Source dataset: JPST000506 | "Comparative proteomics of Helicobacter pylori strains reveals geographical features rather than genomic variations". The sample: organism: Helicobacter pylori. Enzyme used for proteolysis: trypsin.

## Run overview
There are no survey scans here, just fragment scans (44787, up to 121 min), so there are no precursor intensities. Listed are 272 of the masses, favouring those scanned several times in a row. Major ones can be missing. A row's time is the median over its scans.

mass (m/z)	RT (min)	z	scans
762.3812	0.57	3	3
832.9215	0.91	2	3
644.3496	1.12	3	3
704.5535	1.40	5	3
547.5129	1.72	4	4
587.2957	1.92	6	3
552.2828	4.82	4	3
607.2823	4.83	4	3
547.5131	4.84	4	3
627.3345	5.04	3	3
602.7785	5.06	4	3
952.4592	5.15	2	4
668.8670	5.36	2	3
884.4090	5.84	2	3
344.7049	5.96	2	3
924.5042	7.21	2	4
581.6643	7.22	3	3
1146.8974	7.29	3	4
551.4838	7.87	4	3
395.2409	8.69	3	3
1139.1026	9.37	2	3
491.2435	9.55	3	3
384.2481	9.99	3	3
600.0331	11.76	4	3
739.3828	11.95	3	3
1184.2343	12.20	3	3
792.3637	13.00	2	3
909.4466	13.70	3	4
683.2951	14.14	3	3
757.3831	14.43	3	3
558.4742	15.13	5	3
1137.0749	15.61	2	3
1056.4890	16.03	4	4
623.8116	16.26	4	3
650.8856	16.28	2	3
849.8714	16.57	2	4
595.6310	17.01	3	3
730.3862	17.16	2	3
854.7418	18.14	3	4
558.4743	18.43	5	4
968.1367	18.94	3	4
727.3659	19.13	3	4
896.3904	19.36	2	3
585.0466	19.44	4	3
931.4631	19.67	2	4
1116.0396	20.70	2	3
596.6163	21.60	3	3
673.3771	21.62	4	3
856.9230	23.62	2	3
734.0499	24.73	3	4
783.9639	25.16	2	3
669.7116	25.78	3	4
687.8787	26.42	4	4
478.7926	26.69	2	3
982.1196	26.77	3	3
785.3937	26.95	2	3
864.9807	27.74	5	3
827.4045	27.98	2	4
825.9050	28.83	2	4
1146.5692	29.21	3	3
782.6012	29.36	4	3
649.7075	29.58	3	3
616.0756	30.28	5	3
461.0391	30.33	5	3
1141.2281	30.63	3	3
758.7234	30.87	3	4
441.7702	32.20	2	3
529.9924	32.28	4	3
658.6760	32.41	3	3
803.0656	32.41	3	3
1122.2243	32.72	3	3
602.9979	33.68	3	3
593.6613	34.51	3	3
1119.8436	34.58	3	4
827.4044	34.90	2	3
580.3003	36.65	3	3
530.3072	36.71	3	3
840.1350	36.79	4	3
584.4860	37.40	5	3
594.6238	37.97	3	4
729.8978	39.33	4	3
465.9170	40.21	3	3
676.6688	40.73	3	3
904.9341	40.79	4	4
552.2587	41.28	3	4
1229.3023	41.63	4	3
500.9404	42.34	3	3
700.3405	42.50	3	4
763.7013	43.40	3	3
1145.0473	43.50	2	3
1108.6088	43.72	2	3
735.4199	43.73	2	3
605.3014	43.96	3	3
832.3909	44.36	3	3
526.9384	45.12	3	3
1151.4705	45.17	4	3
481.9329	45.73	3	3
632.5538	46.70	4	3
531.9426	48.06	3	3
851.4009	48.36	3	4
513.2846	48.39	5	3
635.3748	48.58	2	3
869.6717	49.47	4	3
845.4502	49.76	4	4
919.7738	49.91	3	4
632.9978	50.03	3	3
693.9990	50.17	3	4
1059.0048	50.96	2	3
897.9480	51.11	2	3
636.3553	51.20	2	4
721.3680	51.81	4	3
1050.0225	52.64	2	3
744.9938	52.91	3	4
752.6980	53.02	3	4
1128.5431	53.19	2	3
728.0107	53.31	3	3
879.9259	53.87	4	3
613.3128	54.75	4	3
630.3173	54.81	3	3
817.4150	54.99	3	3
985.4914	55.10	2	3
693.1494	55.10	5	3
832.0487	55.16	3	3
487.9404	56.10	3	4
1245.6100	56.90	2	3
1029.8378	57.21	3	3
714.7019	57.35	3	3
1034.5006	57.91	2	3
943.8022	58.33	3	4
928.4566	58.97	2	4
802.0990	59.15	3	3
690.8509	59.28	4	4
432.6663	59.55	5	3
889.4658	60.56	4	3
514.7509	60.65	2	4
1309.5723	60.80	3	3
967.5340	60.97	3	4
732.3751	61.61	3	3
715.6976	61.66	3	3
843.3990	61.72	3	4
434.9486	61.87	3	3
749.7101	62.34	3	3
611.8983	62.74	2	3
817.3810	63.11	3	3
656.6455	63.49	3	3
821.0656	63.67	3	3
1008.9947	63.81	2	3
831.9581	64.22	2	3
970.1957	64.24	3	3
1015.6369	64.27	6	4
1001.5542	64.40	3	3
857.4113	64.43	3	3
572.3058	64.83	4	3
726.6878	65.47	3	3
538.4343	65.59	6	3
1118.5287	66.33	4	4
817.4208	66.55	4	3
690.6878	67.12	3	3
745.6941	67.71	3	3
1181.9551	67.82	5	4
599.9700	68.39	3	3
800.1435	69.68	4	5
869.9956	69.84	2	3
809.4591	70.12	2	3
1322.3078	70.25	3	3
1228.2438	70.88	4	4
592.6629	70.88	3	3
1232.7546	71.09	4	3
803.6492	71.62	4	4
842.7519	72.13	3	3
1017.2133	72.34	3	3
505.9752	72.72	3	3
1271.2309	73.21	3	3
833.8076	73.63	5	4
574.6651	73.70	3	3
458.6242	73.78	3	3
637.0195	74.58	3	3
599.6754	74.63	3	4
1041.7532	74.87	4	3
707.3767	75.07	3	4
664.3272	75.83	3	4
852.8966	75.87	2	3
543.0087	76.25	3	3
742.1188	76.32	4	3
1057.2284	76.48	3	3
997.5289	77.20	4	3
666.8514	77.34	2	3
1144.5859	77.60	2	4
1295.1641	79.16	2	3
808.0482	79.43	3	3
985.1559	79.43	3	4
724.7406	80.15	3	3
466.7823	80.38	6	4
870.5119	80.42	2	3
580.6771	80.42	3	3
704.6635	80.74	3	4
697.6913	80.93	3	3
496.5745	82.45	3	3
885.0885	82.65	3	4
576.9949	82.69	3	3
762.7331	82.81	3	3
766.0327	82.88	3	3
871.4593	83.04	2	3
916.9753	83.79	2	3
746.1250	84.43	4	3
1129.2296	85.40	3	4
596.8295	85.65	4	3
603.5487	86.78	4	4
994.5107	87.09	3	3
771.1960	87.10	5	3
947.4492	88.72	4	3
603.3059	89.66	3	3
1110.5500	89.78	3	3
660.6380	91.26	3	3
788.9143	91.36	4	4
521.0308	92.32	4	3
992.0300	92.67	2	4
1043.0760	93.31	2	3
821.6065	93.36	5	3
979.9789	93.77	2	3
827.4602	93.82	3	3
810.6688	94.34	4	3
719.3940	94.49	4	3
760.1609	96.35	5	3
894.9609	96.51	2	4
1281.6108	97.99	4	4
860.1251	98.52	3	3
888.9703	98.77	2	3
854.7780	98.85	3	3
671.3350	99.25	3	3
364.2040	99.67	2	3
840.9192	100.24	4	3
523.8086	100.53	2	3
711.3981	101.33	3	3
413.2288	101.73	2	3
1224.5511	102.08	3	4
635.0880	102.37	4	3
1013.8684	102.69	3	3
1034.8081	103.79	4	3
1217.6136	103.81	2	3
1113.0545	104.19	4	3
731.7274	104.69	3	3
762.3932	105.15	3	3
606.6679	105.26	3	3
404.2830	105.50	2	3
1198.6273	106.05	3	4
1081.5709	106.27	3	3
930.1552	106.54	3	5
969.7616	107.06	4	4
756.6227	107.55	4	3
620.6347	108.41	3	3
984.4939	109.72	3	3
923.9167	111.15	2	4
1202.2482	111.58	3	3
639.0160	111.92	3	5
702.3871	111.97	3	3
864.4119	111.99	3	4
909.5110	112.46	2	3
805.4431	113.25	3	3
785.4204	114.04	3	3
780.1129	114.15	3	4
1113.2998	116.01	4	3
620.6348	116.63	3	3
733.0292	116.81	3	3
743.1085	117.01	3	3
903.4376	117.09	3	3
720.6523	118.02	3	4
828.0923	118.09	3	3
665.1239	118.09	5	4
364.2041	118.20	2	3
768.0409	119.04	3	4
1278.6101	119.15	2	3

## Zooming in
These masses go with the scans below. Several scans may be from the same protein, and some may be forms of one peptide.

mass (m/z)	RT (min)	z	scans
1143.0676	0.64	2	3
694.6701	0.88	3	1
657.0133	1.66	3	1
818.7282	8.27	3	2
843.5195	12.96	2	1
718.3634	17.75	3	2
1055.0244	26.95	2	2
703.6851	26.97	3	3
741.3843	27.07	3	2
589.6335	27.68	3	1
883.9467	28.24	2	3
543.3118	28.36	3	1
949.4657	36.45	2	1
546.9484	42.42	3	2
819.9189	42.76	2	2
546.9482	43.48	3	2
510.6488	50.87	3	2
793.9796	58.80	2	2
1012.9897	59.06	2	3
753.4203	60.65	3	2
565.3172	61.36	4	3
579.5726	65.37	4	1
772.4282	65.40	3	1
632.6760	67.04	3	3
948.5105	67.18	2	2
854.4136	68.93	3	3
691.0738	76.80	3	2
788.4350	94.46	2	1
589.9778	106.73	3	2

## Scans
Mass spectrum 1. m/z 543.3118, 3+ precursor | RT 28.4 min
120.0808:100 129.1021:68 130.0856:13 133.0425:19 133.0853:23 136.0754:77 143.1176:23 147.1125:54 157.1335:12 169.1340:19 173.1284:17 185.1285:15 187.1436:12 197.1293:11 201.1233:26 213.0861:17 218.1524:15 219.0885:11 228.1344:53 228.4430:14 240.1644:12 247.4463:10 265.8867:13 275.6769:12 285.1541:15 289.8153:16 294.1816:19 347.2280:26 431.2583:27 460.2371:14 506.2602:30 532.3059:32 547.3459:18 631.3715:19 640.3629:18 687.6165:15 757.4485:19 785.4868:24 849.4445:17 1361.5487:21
Peak identities: y1-H2O = 129.10; y1-NH3 = 130.09; C(cam) immonium = 133.04; y1 = 147.11; y2-NH3 = 201.12; y2 = 218.15; b2 = 228.13; internal NIG = 285.15; y6 = 532.31; y7 = 631.37
Top candidate: LNIGLVGLGC(+57.02)VGSAVAK - 0.90
Source protein: a variant or close relative of Homoserine dehydrogenase (hom, Q9ZL20)

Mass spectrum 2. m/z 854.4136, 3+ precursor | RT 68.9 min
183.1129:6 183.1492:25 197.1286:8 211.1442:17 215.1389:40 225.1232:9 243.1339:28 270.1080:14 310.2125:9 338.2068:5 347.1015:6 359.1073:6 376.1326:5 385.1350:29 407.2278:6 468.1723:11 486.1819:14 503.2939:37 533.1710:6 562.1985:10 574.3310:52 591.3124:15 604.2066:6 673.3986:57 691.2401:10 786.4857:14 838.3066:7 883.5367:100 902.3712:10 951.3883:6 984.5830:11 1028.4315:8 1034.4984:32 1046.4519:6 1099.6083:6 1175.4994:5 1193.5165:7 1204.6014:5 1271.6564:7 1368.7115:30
Peak identities: y3 2+ = 183.11; b3 = 347.10; y5 = 591.31; b6 = 604.21; b9 = 902.37; y9 = 1034.50; y11 = 1204.60
Top candidate: DAC(+57.02)EAGANIIITGAGLPTNMPEFAK - 0.90
Source protein: Dihydroorotate dehydrogenase (pyrD_1, A0A0L0PIX6)

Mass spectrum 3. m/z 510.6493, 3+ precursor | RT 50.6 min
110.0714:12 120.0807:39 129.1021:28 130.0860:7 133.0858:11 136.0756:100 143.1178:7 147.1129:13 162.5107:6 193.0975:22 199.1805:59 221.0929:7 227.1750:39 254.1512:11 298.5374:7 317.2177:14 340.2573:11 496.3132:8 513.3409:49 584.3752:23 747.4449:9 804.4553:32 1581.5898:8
Peak identities: y1-H2O = 129.10; y1-NH3 = 130.09; Y immonium = 136.08; y1 = 147.11; internal GY-CO = 193.10; a2 = 199.18; internal GY = 221.09; b2 = 227.18; internal PVG = 254.15; y3 = 317.22; b3 = 340.26; y5-NH3 = 496.31; y5 = 513.34; y6 = 584.38; y7 = 747.44; y8 = 804.46
Top candidate: LLLLSSVGYAPVGLK - 0.99
Source protein: DNA-directed RNA polymerase subunit alpha (rpoA, P56001)

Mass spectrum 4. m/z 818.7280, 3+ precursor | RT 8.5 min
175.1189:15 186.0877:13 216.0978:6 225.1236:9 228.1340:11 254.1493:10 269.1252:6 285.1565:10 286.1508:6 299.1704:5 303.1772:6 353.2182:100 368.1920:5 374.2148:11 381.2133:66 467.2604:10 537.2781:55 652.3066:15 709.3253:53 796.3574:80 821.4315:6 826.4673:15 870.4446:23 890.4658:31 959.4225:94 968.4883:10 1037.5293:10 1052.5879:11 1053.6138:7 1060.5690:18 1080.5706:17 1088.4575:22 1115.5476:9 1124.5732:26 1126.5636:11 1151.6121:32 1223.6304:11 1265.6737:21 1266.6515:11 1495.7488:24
Peak identities: y1 = 175.12; internal AN = 186.09; internal NT = 216.10; b2 = 225.12; a3 = 254.15; y2-NH3 = 286.15; internal IAN = 299.17; y2 = 303.18; a4 = 353.22; y3 = 374.21; b4 = 381.21; y4 = 537.28; y5 = 652.31; y6 = 709.33; y7 = 796.36; b8 = 870.44; y8 = 959.42; y9 = 1088.46; b11 = 1151.61; b12 = 1265.67; b14 = 1495.75
Top candidate: (-17.03)-QLGVFGERPIANTEYSGDYAQR - 0.99
Source protein: DNA-directed RNA polymerase subunit alpha (rpoA, P56001)

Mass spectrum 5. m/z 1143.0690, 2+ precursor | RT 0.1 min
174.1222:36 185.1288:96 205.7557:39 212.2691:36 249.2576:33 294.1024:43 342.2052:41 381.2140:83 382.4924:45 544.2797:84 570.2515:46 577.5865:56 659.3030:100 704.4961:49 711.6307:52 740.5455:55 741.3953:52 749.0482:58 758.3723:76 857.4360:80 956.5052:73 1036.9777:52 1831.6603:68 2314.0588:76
Peak identities: b2 = 185.13; y3 = 381.21; y4 = 544.28; y5 = 659.30; b8 = 758.37; y7 = 857.44; y8 = 956.51
Top candidate: ALVGQDSSLENQSVVVDYSFK - 0.90
Source protein: DNA-directed RNA polymerase subunit alpha (rpoA, P56001)

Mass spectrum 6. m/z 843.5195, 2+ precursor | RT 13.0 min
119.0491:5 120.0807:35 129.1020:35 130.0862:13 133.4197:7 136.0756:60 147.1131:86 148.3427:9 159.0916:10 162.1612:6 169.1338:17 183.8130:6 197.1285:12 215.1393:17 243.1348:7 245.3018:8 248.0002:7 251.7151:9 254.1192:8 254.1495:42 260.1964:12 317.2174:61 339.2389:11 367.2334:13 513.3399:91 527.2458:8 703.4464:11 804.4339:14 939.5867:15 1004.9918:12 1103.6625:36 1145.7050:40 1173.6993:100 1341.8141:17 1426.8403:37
Compared with scan 3, the neutral mass is about 156.10 Da heavier. Recurring here: that scan's y1, y3 and y5.
Peak identities: y1-H2O = 129.10; y1-NH3 = 130.09; Y immonium = 136.08; y1 = 147.11; internal PV-CO = 169.13; internal PV = 197.13; internal PVG = 254.15; y2 = 260.20; y3 = 317.22; internal PVGL = 367.23; y5 = 513.34; b9 = 939.59; a11 = 1145.71; b11 = 1173.70; b14 = 1426.84
Top candidate: RLLLLSSVGYAPVGLK - 0.90
Source protein: DNA-directed RNA polymerase subunit alpha (rpoA, P56001)

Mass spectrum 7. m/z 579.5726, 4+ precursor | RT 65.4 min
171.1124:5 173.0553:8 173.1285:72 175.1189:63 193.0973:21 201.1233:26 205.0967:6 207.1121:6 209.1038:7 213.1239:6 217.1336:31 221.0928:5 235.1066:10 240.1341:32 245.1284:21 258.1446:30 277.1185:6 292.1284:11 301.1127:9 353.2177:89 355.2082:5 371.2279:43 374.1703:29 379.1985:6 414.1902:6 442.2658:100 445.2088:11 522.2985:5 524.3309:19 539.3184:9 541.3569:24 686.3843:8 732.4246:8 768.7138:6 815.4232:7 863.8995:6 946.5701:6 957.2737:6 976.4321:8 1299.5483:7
Peak identities: b1 = 171.11; internal SL-CO = 173.13; y1 = 175.12; internal GY-CO = 193.10; internal SL = 201.12; internal FG = 205.10; internal YA-CO = 207.11; internal AH = 209.10; internal PF-CO = 217.13; internal GY = 221.09; internal YA = 235.11; b2-H2O = 240.13; internal PF = 245.13; b2 = 258.14; internal FE = 277.12; internal GYA = 292.13; b3-H2O = 353.22; b3 = 371.23; internal PFE = 374.17; b4 = 442.27; internal APFE = 445.21; y4-NH3 = 524.33; b5 = 539.32; y4 = 541.36; b6 = 686.38; y6-NH3 = 732.42; b7 = 815.42
Top candidate: (+57.02)-ISLAPFEFGYAVTLAHPIRR - 0.40; something unlisted - 0.60
Source protein: DNA-directed RNA polymerase subunit alpha (rpoA, P56001), if the peptide is right

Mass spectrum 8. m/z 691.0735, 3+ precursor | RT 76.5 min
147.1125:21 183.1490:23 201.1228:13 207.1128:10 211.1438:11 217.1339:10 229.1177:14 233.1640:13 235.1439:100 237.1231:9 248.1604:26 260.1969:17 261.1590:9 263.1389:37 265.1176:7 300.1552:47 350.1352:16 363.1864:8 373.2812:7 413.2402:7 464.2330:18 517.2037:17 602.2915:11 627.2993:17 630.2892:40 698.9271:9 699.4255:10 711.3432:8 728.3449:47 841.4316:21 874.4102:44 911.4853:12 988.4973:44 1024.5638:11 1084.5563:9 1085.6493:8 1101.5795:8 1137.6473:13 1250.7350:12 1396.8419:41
Peak identities: y1 = 147.11; a2 = 235.14; y2 = 260.20; b2 = 263.14; internal ADL = 300.16; internal YAD = 350.14; y3 = 373.28; internal ADLL = 413.24; y12 2+ = 698.93; y12 2+ isotope = 699.43; y9 = 1085.65; y12 = 1396.84
Top candidate: VYADLLPTLNKEDILLIK - 0.90
Source protein: a variant or close relative of Dihydroorotate dehydrogenase (pyrD_1, A0A0L0PIX6)
Probable second peptide in the scan: YSEHIPFPIFLTYTDTK (3+), giving y2 = 248.16; y3 = 363.19; y4 = 464.23; b4 = 517.20; y5 = 627.30; b5 = 630.29; y6 = 728.34; y7 = 841.43; b7 = 874.41; y8 = 988.50; y9 = 1101.58

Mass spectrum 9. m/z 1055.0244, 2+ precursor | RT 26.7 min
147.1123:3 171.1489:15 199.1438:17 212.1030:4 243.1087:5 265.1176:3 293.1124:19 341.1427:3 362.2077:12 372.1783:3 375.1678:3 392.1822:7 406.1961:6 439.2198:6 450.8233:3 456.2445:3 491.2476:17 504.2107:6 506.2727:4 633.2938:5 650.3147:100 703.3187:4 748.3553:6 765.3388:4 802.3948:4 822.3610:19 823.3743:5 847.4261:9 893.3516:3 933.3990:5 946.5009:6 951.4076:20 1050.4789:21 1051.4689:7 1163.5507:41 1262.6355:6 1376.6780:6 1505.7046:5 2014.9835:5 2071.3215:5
Peak identities: y1 = 147.11; a2 = 171.15; b2 = 199.14; internal PN = 212.10; internal YE-CO = 265.12; internal YE = 293.11; b3 = 362.21; internal EIE = 372.18; internal PNY = 375.17; internal VYE = 392.18; internal YEI = 406.20; y3 = 439.22; internal IENV = 456.24; b4 = 491.25; internal PNYE = 504.21; y5-NH3 = 633.29; y5 = 650.31; y6 = 765.34; y7 = 822.36; b7 = 847.43; y8-H2O = 933.40; b8 = 946.50; y8 = 951.41; y9 = 1050.48; y10 = 1163.55; y11 = 1262.64; y12 = 1376.68; y13 = 1505.70
Top candidate: VVYEIENVLVEGDPNYEK - 0.99
Source protein: DNA-directed RNA polymerase subunit alpha (rpoA, P56001)

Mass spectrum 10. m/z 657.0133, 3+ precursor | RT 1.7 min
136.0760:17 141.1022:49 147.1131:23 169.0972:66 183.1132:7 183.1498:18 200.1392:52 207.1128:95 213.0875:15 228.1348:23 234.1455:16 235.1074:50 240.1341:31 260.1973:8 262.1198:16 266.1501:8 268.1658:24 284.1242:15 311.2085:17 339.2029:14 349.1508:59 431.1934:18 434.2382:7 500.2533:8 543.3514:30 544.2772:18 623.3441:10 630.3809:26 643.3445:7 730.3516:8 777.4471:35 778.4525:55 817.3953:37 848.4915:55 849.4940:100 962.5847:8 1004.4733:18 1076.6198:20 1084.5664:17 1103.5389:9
Peak identities: y1 = 147.11; a2 = 183.15; y4 2+ = 240.13; b5 = 544.28; y8 = 817.40
Top candidate: IPDAFIVEGPLSGGHQGFK - 0.85; something unlisted - 0.15
Source protein: Dihydroorotate dehydrogenase (pyrD_1, A0A0L0PIX6)

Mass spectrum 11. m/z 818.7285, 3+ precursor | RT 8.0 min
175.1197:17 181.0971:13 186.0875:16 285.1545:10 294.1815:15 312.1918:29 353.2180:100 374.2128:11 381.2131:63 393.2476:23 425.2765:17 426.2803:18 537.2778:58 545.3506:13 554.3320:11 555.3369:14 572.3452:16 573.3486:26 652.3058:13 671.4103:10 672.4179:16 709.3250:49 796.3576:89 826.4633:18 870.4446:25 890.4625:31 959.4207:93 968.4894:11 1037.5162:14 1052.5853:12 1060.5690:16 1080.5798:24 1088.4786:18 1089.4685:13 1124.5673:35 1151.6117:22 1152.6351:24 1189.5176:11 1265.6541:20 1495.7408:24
Same precursor as scan 4. Shared peaks include that scan's y1, y3, y4, y5, y6, y7, y8 and y9.
Peak identities: y1 = 175.12; internal AN = 186.09; a4 = 353.22; y3 = 374.21; b4 = 381.21; y4 = 537.28; y5 = 652.31; y6 = 709.33; y7 = 796.36; b8 = 870.44; y8 = 959.42; a10 = 1052.59; b10 = 1080.58; y9 = 1088.48; b11 = 1151.61; y10 = 1189.52; b12 = 1265.65; b14 = 1495.74
Top candidate: (-17.03)-QLGVFGERPIANTEYSGDYAQR - 0.99
Source protein: DNA-directed RNA polymerase subunit alpha (rpoA, P56001)

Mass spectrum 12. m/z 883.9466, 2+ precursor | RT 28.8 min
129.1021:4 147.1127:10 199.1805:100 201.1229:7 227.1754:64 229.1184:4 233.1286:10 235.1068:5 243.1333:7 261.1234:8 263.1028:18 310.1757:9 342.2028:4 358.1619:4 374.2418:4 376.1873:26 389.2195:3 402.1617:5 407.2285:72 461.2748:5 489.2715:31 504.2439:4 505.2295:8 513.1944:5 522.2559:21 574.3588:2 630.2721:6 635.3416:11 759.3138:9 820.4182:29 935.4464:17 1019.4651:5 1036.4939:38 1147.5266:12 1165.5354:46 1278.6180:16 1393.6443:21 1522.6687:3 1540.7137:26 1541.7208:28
Peak identities: y1-H2O = 129.10; y1 = 147.11; a2 = 199.18; internal DI-CO = 201.12; b2 = 227.18; internal DI = 229.12; internal PY-CO = 233.13; internal FD-CO = 235.11; internal IE = 243.13; internal PY = 261.12; internal FD = 263.10; y2 = 310.18; internal DIE = 358.16; b3 = 374.24; internal IFD = 376.19; y3-H2O = 389.22; internal TDGQ = 402.16; y3 = 407.23; a4 = 461.27; b4 = 489.27; y4-H2O = 504.24; y4-NH3 = 505.23; y4 = 522.26; y5 = 635.34; y7 = 820.42; y8 = 935.45; y9-NH3 = 1019.47; y9 = 1036.49; y10-H2O = 1147.53; y10 = 1165.54; y11 = 1278.62; y12 = 1393.64; y13 = 1540.71; y13 isotope = 1541.72
Top candidate: IIFDIETDGQIDPYK - 0.99
Source protein: DNA-directed RNA polymerase subunit alpha (rpoA, P56001)

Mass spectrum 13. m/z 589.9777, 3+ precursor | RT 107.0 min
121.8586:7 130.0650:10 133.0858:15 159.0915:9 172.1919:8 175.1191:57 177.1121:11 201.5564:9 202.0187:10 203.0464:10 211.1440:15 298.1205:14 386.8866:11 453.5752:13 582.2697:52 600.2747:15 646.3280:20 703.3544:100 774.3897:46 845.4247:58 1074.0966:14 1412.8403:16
Peak identities: W immonium = 159.09; y1 = 175.12; internal IP = 211.14; b2-H2O = 298.12; b5-H2O = 582.27; b5 = 600.27; y5 = 646.33; y6 = 703.35; y7 = 774.39; y8 = 845.42
Top candidate: EWGNIPIIAAGGIWDR - 0.90
Source protein: Dihydroorotate dehydrogenase (pyrD_1, A0A0L0PIX6)

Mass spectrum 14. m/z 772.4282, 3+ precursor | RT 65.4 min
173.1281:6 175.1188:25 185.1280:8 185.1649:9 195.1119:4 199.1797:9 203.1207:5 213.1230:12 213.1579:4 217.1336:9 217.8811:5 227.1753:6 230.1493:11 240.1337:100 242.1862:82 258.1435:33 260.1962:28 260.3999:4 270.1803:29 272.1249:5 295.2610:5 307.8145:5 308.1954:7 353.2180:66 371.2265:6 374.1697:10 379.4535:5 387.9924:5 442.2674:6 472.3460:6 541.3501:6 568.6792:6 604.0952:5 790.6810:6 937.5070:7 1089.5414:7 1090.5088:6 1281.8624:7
Peak identities: y1 = 175.12; internal LA = 185.13; a2 = 230.15; b2-H2O = 240.13; b2 = 258.14; b3-H2O = 353.22; b3 = 371.23; internal PFE = 374.17; b4 = 442.27; y4 = 541.35; y16 2+ = 937.51
Top candidate: (+57.02)-ISLAPFEFGYAVTLAHPIRR - 0.40; something unlisted - 0.60
Source protein: DNA-directed RNA polymerase subunit alpha (rpoA, P56001), if the peptide is right

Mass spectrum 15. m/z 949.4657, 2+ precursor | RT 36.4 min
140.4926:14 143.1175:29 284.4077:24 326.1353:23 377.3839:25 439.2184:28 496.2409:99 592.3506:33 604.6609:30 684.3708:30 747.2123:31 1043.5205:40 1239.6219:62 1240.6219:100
Peak identities: b3 = 326.14; b4 = 439.22; b5 = 496.24; y9 = 1043.52; y11 = 1239.62
Top candidate: LN(-17.03)DLGYPVGTELNPEQR - 0.40; something unlisted - 0.60
Source protein: a variant or close relative of DNA-directed RNA polymerase subunit alpha (rpoA, P56001), if the peptide is right

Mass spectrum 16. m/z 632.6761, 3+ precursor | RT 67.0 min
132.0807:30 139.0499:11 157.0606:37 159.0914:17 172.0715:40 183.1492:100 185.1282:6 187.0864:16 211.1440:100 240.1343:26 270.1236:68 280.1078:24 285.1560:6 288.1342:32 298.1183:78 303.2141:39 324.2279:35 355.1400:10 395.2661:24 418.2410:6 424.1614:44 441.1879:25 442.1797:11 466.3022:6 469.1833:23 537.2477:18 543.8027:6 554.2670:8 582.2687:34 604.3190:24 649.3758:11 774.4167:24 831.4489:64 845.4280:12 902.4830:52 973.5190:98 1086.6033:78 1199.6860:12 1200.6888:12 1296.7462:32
Against scan 13, the neutral mass is about 128.10 Da heavier. Moved by the same mass: scan 13's y1 to 303.21 (y2 here), y5 to 774.42 (y6 here), y6 to 831.45 (y7 here), y7 to 902.48 (y8 here), y8 to 973.52 (y9 here).
Peak identities: W immonium = 159.09; internal GN = 172.07; internal IP-CO = 183.15; internal IA = 185.13; internal IP = 211.14; internal GNI = 285.16; a2 = 288.13; b2-H2O = 298.12; y2 = 303.21; internal IPI = 324.23; b3-H2O = 355.14; internal PIIA = 395.27; y3 = 418.24; internal PIIAA = 466.30; b4-H2O = 469.18; y10 2+ = 543.80; b5-H2O = 582.27; y4 = 604.32; y6 = 774.42; y7 = 831.45; y8 = 902.48; y9 = 973.52; y10 = 1086.60; y11 = 1199.69; y11 isotope = 1200.69; y12 = 1296.75
Top candidate: EWGNIPIIAAGGIWDRK - 0.99
Source protein: Dihydroorotate dehydrogenase (pyrD_1, A0A0L0PIX6)

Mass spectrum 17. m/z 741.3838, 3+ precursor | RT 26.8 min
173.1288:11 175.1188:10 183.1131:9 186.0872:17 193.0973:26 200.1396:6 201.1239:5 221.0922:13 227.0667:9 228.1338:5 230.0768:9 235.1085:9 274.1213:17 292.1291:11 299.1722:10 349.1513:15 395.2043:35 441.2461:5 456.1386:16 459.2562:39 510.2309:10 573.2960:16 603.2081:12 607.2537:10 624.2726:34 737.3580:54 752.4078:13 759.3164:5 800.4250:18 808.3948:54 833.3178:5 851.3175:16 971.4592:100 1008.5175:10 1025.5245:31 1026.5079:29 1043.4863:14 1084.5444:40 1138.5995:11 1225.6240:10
Peak identities: y1 = 175.12; internal AN = 186.09; internal YG-CO = 193.10; internal NI-CO = 200.14; internal YG = 221.09; internal NI = 228.13; internal ND = 230.08; internal YA = 235.11; b2 = 274.12; internal ANI = 299.17; y3 = 395.20; y4 = 510.23; y5-NH3 = 607.25; y5 = 624.27; y6 = 737.36; y7 = 808.39; y8 = 971.46; b10 = 1025.52; y9 = 1084.54; b11 = 1138.60
Top candidate: IC(+57.02)GNKPLGANILYAINDYGR - 0.99
Source protein: Dihydroorotate dehydrogenase (pyrD_1, A0A0L0PIX6)

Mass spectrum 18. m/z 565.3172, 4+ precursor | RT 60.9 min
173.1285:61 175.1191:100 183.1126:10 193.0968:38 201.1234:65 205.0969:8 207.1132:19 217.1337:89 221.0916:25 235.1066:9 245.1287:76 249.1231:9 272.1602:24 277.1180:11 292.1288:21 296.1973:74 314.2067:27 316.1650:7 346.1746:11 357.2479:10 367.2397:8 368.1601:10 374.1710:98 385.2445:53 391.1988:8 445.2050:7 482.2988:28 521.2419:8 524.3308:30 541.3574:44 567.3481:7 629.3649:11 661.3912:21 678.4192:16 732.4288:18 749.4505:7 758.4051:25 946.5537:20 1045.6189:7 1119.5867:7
Peak identities: a2 = 173.13; y1 = 175.12; b2-H2O = 183.11; internal GY-CO = 193.10; b2 = 201.12; internal FG = 205.10; internal YA-CO = 207.11; internal PF-CO = 217.13; internal GY = 221.09; internal YA = 235.11; internal PF = 245.13; internal FE-CO = 249.12; internal SLA = 272.16; internal FE = 277.12; internal GYA = 292.13; b3-H2O = 296.20; b3 = 314.21; internal APF = 316.17; a4 = 357.25; internal FGY = 368.16; internal PFE = 374.17; b4 = 385.24; internal GYAV = 391.20; internal APFE = 445.21; b5 = 482.30; internal PFEF = 521.24; y4-NH3 = 524.33; y4 = 541.36; y10 2+ = 567.35; b6 = 629.36; y5-NH3 = 661.39; y5 = 678.42; y6-NH3 = 732.43; y6 = 749.45; b7 = 758.41; y8-NH3 = 946.55; y9-NH3 = 1045.62
Top candidate: ISLAPFEFGYAVTLAHPIRR - 0.99
Source protein: DNA-directed RNA polymerase subunit alpha (rpoA, P56001)

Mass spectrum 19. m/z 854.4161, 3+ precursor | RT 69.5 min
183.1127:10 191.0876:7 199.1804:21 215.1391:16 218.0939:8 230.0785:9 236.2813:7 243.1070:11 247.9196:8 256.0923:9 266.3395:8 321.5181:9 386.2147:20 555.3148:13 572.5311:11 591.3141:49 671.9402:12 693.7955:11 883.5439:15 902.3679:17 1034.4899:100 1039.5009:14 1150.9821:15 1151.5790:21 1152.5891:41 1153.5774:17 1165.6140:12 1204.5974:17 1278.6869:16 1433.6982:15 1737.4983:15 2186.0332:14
Same precursor as scan 2. Shared peaks include that scan's b9, y3 2+, y5, y9 and y11.
Peak identities: y3 2+ = 183.11; internal GAN = 243.11; y5 = 591.31; b9 = 902.37; y9 = 1034.49; y11 = 1204.60; y14 = 1433.70
Top candidate: DAC(+57.02)EAGANIIITGAGLPTNMPEFAK - 0.90
Source protein: Dihydroorotate dehydrogenase (pyrD_1, A0A0L0PIX6)

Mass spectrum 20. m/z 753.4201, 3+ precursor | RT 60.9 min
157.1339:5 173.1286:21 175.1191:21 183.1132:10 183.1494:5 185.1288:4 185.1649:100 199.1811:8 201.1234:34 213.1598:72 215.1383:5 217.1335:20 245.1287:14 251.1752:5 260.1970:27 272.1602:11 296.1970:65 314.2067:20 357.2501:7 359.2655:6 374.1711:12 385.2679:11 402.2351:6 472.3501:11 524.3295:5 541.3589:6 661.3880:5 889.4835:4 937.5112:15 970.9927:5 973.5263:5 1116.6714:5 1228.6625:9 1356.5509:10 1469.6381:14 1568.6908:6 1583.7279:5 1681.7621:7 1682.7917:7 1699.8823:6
The same neutral mass as scan 18, at another charge and at about the same time. The peaks in common include scan 18's b2, b3, y1 and y4.
Peak identities: a2 = 173.13; y1 = 175.12; b2-H2O = 183.11; b2 = 201.12; internal SLA = 272.16; b3-H2O = 296.20; b3 = 314.21; internal PFE = 374.17; y4-NH3 = 524.33; y4 = 541.36; y5-NH3 = 661.39; y16 2+ = 937.51; y10-NH3 = 1116.67; b16-H2O = 1699.88
Top candidate: ISLAPFEFGYAVTLAHPIRR - 0.90
Source protein: DNA-directed RNA polymerase subunit alpha (rpoA, P56001)

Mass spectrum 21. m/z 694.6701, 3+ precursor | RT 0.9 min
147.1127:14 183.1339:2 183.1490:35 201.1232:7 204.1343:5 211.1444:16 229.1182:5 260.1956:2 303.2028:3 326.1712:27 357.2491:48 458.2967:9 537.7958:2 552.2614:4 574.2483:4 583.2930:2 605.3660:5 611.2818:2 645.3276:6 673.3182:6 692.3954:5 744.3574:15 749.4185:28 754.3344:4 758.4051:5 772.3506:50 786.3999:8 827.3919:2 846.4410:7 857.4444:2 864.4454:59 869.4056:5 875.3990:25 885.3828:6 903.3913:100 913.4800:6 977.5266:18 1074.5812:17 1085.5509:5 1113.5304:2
Peak identities: y1 = 147.11; y2 = 260.20; internal PLD = 326.17; y3 = 357.25; y4 = 458.30; y10 2+ = 537.80; y5 = 605.37; y6 = 692.40; y7 = 749.42; y8-H2O = 846.44; y8 = 864.45; y9 = 977.53; y10 = 1074.58
Top candidate: ELMHEGYM(+15.99)PLDGSFTPIK selected as M+1 - 0.65; ELM(+15.99)HEGYMPLDGSFTPIK selected as M+1 - 0.25
Same sequence; the site is what is uncertain.
Source protein: a variant or close relative of DNA-directed RNA polymerase subunit alpha (rpoA, P56001)

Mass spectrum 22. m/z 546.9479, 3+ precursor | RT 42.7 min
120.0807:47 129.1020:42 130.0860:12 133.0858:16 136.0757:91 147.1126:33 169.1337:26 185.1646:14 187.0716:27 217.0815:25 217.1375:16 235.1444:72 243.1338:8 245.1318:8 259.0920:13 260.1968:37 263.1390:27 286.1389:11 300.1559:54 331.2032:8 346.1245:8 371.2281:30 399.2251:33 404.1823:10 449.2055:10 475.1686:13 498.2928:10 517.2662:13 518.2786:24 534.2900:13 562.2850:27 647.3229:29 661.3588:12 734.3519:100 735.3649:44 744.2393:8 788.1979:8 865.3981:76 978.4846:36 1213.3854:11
Peak identities: y1-H2O = 129.10; y1-NH3 = 130.09; Y immonium = 136.08; y1 = 147.11; internal GE = 187.07; internal SE = 217.08; a2 = 235.14; internal EL = 243.13; b2-H2O = 245.13; internal EE = 259.09; y2 = 260.20; b2 = 263.14; internal VGE = 286.14; internal GEL = 300.16; internal SEE = 346.12; y3-H2O = 371.23; internal VGEL = 399.23; b4 = 449.21; internal SEEE = 475.17; y4 = 518.28; a5 = 534.29; b5 = 562.29; y5 = 647.32; b6 = 661.36; y6 = 734.35; y7 = 865.40; y8 = 978.48
Top candidate: YVGELVLMSEEELK - 0.99
Source protein: DNA-directed RNA polymerase subunit alpha (rpoA, P56001)

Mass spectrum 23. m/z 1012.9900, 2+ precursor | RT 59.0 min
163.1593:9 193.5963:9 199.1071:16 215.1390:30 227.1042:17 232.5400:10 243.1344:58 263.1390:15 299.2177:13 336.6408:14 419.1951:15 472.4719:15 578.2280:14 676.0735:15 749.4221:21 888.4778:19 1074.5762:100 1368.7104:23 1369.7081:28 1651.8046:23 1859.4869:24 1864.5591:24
Peak identities: internal TP = 199.11; a2 = 215.14; internal PE = 227.10; b2 = 243.13; internal PEGYM = 578.23; y7 = 749.42; y10 = 1074.58; y15 = 1651.80
Top candidate: ELMPEGYMPLDGSFTPIK - 0.90
Source protein: DNA-directed RNA polymerase subunit alpha (rpoA, P56001)

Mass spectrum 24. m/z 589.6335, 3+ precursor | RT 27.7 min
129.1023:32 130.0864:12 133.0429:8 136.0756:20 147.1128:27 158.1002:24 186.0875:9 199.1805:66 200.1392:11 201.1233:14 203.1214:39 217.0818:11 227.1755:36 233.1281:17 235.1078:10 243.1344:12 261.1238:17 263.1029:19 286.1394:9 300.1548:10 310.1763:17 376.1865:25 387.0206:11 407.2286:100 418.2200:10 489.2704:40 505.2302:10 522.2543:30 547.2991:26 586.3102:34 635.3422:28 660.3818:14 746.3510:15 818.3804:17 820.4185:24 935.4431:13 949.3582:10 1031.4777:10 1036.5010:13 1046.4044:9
Same neutral mass as scan 12, in a different charge state. The peaks in common include scan 12's y1, y2, y3, y4, y5, y7, y8 and y9.
Peak identities: y1-H2O = 129.10; y1-NH3 = 130.09; Y immonium = 136.08; y1 = 147.11; internal GQ = 186.09; a2 = 199.18; internal TD = 217.08; b2 = 227.18; internal PY-CO = 233.13; internal FD-CO = 235.11; internal IE = 243.13; internal PY = 261.12; internal FD = 263.10; y2 = 310.18; internal IFD = 376.19; y3 = 407.23; b4 = 489.27; y4-NH3 = 505.23; y4 = 522.25; y5 = 635.34; y7 = 820.42; y8 = 935.44; y9 = 1036.50
Top candidate: IIFDIETDGQIDPYK - 0.99
Source protein: DNA-directed RNA polymerase subunit alpha (rpoA, P56001)

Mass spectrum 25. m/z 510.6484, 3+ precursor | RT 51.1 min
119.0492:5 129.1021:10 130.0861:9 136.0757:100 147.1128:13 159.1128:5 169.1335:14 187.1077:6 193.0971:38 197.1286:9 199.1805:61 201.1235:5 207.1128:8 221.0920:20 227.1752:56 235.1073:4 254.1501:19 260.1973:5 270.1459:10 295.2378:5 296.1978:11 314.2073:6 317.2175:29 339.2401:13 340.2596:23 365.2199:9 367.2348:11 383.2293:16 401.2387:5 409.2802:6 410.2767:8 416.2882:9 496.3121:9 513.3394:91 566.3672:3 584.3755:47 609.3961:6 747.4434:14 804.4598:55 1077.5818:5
Same precursor as scan 3. Recurring here: scan 3's b2, b3, y1, y3, y5, y6, y7 and y8.
Peak identities: y1-H2O = 129.10; y1-NH3 = 130.09; Y immonium = 136.08; y1 = 147.11; y3 2+ = 159.11; internal PV-CO = 169.13; internal SV = 187.11; internal GY-CO = 193.10; internal PV = 197.13; a2 = 199.18; internal LS = 201.12; internal YA-CO = 207.11; internal GY = 221.09; b2 = 227.18; internal YA = 235.11; internal PVG = 254.15; y2 = 260.20; internal LLS-H2O = 296.20; internal LLS = 314.21; y3 = 317.22; b3 = 340.26; internal PVGL = 367.23; internal LLSS = 401.24; y4 = 416.29; y5-NH3 = 496.31; y5 = 513.34; y6 = 584.38; b6-H2O = 609.40; y7 = 747.44; y8 = 804.46; y11 = 1077.58
Top candidate: LLLLSSVGYAPVGLK - 0.99
Source protein: DNA-directed RNA polymerase subunit alpha (rpoA, P56001)

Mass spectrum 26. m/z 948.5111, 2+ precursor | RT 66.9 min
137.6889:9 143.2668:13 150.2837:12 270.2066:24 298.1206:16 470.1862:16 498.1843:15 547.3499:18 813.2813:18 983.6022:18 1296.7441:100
Peak identities: b2-H2O = 298.12; y12 = 1296.74
Top candidate: EWGNIPIIAAGGIWDRK - 0.60; something unlisted - 0.40
Source protein: Dihydroorotate dehydrogenase (pyrD_1, A0A0L0PIX6), if the peptide is right

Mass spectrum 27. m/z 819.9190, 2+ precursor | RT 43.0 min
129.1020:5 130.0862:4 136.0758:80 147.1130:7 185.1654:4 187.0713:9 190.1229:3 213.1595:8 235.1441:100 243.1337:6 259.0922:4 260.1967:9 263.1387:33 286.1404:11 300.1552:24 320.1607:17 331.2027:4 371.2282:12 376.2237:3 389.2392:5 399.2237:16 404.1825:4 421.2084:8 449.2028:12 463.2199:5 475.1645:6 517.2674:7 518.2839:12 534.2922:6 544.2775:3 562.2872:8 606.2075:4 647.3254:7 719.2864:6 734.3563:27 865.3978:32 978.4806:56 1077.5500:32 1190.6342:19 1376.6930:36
The same neutral mass as scan 22, in a different charge state and at about the same time. Shared peaks include that scan's b5, y1, y2, y4, y5, y6, y7 and y8.
Peak identities: y1-H2O = 129.10; y1-NH3 = 130.09; Y immonium = 136.08; y1 = 147.11; internal LV-CO = 185.17; internal GE = 187.07; internal LV = 213.16; a2 = 235.14; internal EL = 243.13; internal EE = 259.09; y2 = 260.20; b2 = 263.14; internal VGE = 286.14; internal GEL = 300.16; b3 = 320.16; y3-H2O = 371.23; y3 = 389.24; internal VGEL = 399.22; a4 = 421.21; b4 = 449.20; internal SEEE = 475.16; y4 = 518.28; a5 = 534.29; b5-H2O = 544.28; b5 = 562.29; y5 = 647.33; y6 = 734.36; y7 = 865.40; y8 = 978.48; y9 = 1077.55; y10 = 1190.63; y12 = 1376.69
Top candidate: YVGELVLMSEEELK - 0.99
Source protein: DNA-directed RNA polymerase subunit alpha (rpoA, P56001)

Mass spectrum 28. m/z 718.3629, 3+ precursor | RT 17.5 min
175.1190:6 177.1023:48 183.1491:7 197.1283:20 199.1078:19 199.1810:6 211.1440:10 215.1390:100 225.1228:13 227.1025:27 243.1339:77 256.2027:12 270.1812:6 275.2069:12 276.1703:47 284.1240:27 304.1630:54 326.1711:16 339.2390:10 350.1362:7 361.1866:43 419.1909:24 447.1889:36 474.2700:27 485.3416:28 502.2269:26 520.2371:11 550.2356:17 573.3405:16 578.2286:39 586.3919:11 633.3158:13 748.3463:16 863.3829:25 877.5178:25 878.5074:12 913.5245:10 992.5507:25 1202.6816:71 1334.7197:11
Against scan 23, this peptide measures about 128.10 Da heavier. Recurring here: scan 23's b2. Shifted by that mass: that scan's y7 to 877.52 (y8 here), y10 to 1202.68 (y11 here).
Peak identities: a2 = 215.14; b2-H2O = 225.12; b2 = 243.13; y2 = 275.21; internal PEG = 284.12; internal PLD = 326.17; internal PIK = 339.24; internal EGY = 350.14; internal PEGY = 447.19; y4 = 485.34; internal PEGYM = 578.23; y5 = 586.39; y8 = 877.52; y9 = 992.55; y11 = 1202.68
Top candidate: ELMPEGYMPLDGSFTPIKK - 0.90
Source protein: DNA-directed RNA polymerase subunit alpha (rpoA, P56001)

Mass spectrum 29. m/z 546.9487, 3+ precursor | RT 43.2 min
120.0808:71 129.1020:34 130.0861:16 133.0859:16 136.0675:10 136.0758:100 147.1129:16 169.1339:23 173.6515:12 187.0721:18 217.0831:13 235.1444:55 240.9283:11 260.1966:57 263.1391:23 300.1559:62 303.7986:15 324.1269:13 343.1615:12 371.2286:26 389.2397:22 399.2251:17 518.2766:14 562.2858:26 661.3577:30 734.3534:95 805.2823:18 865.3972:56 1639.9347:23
The same neutral mass as scan 27, in a different charge state and at about the same time. Recurring here: that scan's b2, b5, y1, y2, y3, y4, y6 and y7.
Peak identities: y1-H2O = 129.10; y1-NH3 = 130.09; Y immonium = 136.08; y1 = 147.11; internal GE = 187.07; internal SE = 217.08; a2 = 235.14; y2 = 260.20; b2 = 263.14; internal GEL = 300.16; y3-H2O = 371.23; y3 = 389.24; internal VGEL = 399.23; y4 = 518.28; b5 = 562.29; b6 = 661.36; y6 = 734.35; y7 = 865.40
Top candidate: YVGELVLMSEEELK - 0.99
Source protein: DNA-directed RNA polymerase subunit alpha (rpoA, P56001)

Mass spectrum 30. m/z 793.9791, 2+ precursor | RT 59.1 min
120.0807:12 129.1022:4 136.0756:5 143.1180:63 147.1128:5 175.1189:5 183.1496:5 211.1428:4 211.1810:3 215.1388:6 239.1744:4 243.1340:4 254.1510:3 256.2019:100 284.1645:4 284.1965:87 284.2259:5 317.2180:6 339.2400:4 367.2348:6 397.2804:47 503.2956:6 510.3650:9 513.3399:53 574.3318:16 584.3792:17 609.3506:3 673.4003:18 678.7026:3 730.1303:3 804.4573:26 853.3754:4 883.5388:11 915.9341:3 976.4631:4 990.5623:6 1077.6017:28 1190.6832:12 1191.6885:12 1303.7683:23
Against scan 3, this peptide measures about 57.02 Da heavier. The peaks in common include that scan's y1, y3, y5, y6 and y8. Shifted by that mass: that scan's b2 to 284.20, b3 to 397.28.
Peak identities: y1-H2O = 129.10; Y immonium = 136.08; a1 = 143.12; y1 = 147.11; internal PVG = 254.15; a2 = 256.20; b2 = 284.20; y3 = 317.22; internal PVGL = 367.23; b3 = 397.28; b4 = 510.37; y5 = 513.34; y6 = 584.38; y8 = 804.46; y10 = 990.56; y11 = 1077.60; y12 = 1190.68; y12 isotope = 1191.69; y13 = 1303.77
Top candidate: (+57.02)-LLLLSSVGYAPVGLK - 0.70; something unlisted - 0.30
Source protein: DNA-directed RNA polymerase subunit alpha (rpoA, P56001), if the peptide is right

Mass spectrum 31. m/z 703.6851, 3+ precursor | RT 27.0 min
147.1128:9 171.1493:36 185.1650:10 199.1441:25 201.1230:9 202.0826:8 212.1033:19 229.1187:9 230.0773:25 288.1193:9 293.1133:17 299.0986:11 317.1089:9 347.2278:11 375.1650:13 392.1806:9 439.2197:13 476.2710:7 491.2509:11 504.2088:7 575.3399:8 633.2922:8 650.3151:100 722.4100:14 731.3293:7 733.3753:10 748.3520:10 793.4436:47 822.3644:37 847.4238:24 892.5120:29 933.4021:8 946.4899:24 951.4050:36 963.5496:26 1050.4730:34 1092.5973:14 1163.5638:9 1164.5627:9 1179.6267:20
Same neutral mass as scan 9, in a different charge state and at about the same time. The peaks in common include scan 9's b8, y1, y3, y5, y7, y8, y9 and y10.
Peak identities: y1 = 147.11; a2 = 171.15; b2 = 199.14; internal VE-CO = 201.12; internal PN = 212.10; internal VE = 229.12; internal YE = 293.11; internal PNY = 375.17; internal VYE = 392.18; y3 = 439.22; b4 = 491.25; internal PNYE = 504.21; y5-NH3 = 633.29; y5 = 650.32; b6 = 733.38; y7 = 822.36; b7 = 847.42; y8-H2O = 933.40; b8 = 946.49; y8 = 951.41; y9 = 1050.47; y10 = 1163.56; y10 isotope = 1164.56
Top candidate: VVYEIENVLVEGDPNYEK - 0.99
Source protein: DNA-directed RNA polymerase subunit alpha (rpoA, P56001)

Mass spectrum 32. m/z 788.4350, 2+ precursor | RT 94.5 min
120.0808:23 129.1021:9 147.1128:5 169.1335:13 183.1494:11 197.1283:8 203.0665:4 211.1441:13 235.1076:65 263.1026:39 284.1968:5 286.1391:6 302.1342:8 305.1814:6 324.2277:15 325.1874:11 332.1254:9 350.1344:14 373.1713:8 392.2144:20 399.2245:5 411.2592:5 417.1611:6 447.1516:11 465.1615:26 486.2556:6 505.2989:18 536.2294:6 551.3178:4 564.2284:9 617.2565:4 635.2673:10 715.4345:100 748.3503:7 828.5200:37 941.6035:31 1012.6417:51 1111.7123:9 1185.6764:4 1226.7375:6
Peak identities: F immonium = 120.08; y1-H2O = 129.10; y1 = 147.11; internal IP-CO = 183.15; internal SD = 203.07; internal IP = 211.14; a2 = 235.11; b2 = 263.10; internal VAL = 284.20; internal DVA = 286.14; internal SDV = 302.13; y3 = 305.18; internal LIP = 324.23; b3-H2O = 332.13; b3 = 350.13; internal SDVA = 373.17; y4 = 392.21; internal DVAL = 399.22; internal PIIS = 411.26; b4-H2O = 447.15; b4 = 465.16; y5 = 505.30; b5 = 564.23; b6-H2O = 617.26; b6 = 635.27; y7 = 715.43; b7 = 748.35; y8 = 828.52; y9 = 941.60; y10 = 1012.64; y11 = 1111.71; y12 = 1226.74
Top candidate: DFSDVALIPIISSAK - 0.99
Source protein: Dihydroorotate dehydrogenase (pyrD_1, A0A0L0PIX6)

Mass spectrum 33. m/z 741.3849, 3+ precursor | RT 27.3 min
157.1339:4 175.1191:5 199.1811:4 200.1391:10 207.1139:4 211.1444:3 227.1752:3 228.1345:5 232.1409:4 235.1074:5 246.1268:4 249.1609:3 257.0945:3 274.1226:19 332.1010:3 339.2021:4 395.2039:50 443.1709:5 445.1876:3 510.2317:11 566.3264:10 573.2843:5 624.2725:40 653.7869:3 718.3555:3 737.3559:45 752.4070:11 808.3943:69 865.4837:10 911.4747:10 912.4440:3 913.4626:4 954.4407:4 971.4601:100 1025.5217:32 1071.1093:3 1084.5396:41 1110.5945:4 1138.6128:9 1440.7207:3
The same precursor as scan 17. Shared peaks include that scan's y1, y3, y4, y5, y6, y7, y8 and y9.
Peak identities: y1 = 175.12; internal IL-CO = 199.18; internal NI-CO = 200.14; internal YA-CO = 207.11; internal PL = 211.14; internal IL = 227.18; internal NI = 228.13; y2 = 232.14; internal YA = 235.11; a2 = 246.13; b2 = 274.12; internal C(+57.02)GN = 332.10; internal PLGA = 339.20; y3 = 395.20; b4 = 445.19; y4 = 510.23; internal PLGANI = 566.33; b5 = 573.28; y5 = 624.27; y6 = 737.36; y7 = 808.39; b9 = 911.47; y8-NH3 = 954.44; y8 = 971.46; b10 = 1025.52; y9 = 1084.54; b11 = 1138.61
Top candidate: IC(+57.02)GNKPLGANILYAINDYGR - 0.99
Source protein: Dihydroorotate dehydrogenase (pyrD_1, A0A0L0PIX6)

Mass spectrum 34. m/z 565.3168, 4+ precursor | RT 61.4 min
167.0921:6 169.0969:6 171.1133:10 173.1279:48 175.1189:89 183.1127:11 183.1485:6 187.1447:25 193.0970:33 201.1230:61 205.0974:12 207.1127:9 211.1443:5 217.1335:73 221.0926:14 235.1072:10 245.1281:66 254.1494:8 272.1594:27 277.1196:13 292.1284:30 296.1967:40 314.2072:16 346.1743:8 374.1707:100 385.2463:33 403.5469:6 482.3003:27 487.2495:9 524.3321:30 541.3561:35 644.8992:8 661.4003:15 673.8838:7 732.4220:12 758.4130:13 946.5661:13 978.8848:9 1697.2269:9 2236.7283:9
The same neutral mass as scan 20, at another charge and at about the same time. The peaks in common include scan 20's b2, b3, y1 and y4.
Peak identities: internal AP = 169.10; internal AV = 171.11; a2 = 173.13; y1 = 175.12; b2-H2O = 183.11; internal PI-CO = 183.15; internal GY-CO = 193.10; b2 = 201.12; internal FG = 205.10; internal YA-CO = 207.11; internal PI = 211.14; internal PF-CO = 217.13; internal GY = 221.09; internal YA = 235.11; internal PF = 245.13; internal SLA-H2O = 254.15; internal SLA = 272.16; internal FE = 277.12; internal GYA = 292.13; b3-H2O = 296.20; b3 = 314.21; internal PFE = 374.17; b4 = 385.25; b5 = 482.30; y4-NH3 = 524.33; y4 = 541.36; y6-NH3 = 732.42; b7 = 758.41; y8-NH3 = 946.57
Top candidate: ISLAPFEFGYAVTLAHPIRR - 0.90
Source protein: DNA-directed RNA polymerase subunit alpha (rpoA, P56001)

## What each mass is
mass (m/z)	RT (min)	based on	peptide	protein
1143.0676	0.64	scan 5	ALVGQDSSLENQSVVVDYSFK	rpoA
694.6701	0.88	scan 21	ELMHEGYM(+15.99)PLDGSFTPIK selected as M+1 (site uncertain)	a variant or close relative of rpoA
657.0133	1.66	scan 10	IPDAFIVEGPLSGGHQGFK	Dihydroorotate dehydrogenase (A0A0L0PIX6)
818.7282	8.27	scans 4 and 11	(-17.03)-QLGVFGERPIANTEYSGDYAQR	rpoA
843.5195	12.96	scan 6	RLLLLSSVGYAPVGLK	rpoA
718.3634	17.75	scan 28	ELMPEGYMPLDGSFTPIKK	rpoA
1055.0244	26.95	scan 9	VVYEIENVLVEGDPNYEK	rpoA
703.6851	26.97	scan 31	VVYEIENVLVEGDPNYEK	rpoA
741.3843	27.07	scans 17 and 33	IC(+57.02)GNKPLGANILYAINDYGR	Dihydroorotate dehydrogenase (A0A0L0PIX6)
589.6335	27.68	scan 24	IIFDIETDGQIDPYK	rpoA
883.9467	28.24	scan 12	IIFDIETDGQIDPYK	rpoA
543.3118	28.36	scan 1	LNIGLVGLGC(+57.02)VGSAVAK	a variant or close relative of hom
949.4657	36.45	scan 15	LN(-17.03)DLGYPVGTELNPEQR (only a guess)	a variant or close relative of rpoA, if the peptide is right
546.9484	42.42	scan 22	YVGELVLMSEEELK	rpoA
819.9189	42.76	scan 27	YVGELVLMSEEELK	rpoA
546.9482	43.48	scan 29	YVGELVLMSEEELK	rpoA
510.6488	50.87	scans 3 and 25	LLLLSSVGYAPVGLK	rpoA
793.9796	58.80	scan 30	(+57.02)-LLLLSSVGYAPVGLK (uncertain)	rpoA, if the peptide is right
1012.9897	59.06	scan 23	ELMPEGYMPLDGSFTPIK	rpoA
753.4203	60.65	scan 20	ISLAPFEFGYAVTLAHPIRR	rpoA
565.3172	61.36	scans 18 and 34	ISLAPFEFGYAVTLAHPIRR	rpoA
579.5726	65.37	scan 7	(+57.02)-ISLAPFEFGYAVTLAHPIRR (only a guess)	rpoA, if the peptide is right
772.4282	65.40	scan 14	(+57.02)-ISLAPFEFGYAVTLAHPIRR (only a guess)	rpoA, if the peptide is right
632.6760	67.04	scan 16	EWGNIPIIAAGGIWDRK	Dihydroorotate dehydrogenase (A0A0L0PIX6)
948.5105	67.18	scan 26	EWGNIPIIAAGGIWDRK (uncertain)	Dihydroorotate dehydrogenase (A0A0L0PIX6), if the peptide is right
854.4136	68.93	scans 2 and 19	DAC(+57.02)EAGANIIITGAGLPTNMPEFAK	Dihydroorotate dehydrogenase (A0A0L0PIX6)
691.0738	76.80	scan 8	VYADLLPTLNKEDILLIK	a variant or close relative of Dihydroorotate dehydrogenase (A0A0L0PIX6)
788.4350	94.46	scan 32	DFSDVALIPIISSAK	Dihydroorotate dehydrogenase (A0A0L0PIX6)
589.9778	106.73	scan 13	EWGNIPIIAAGGIWDR	Dihydroorotate dehydrogenase (A0A0L0PIX6)

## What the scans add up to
- Scans 2, 8, 10, 13, 16, 17, 19, 32 and 33: 7 peptides of Dihydroorotate dehydrogenase (pyrD_1, A0A0L0PIX6) or of its close relatives. Scan 26 may belong here too.
- Scans 3, 4, 5, 6, 9, 11, 12, 18, 20, 21, 22, 23, 24, 25, 27, 28, 29, 31 and 34: 11 peptides of DNA-directed RNA polymerase subunit alpha (rpoA, P56001) or of its close relatives. Scans 7, 14, 15 and 30 may belong here too.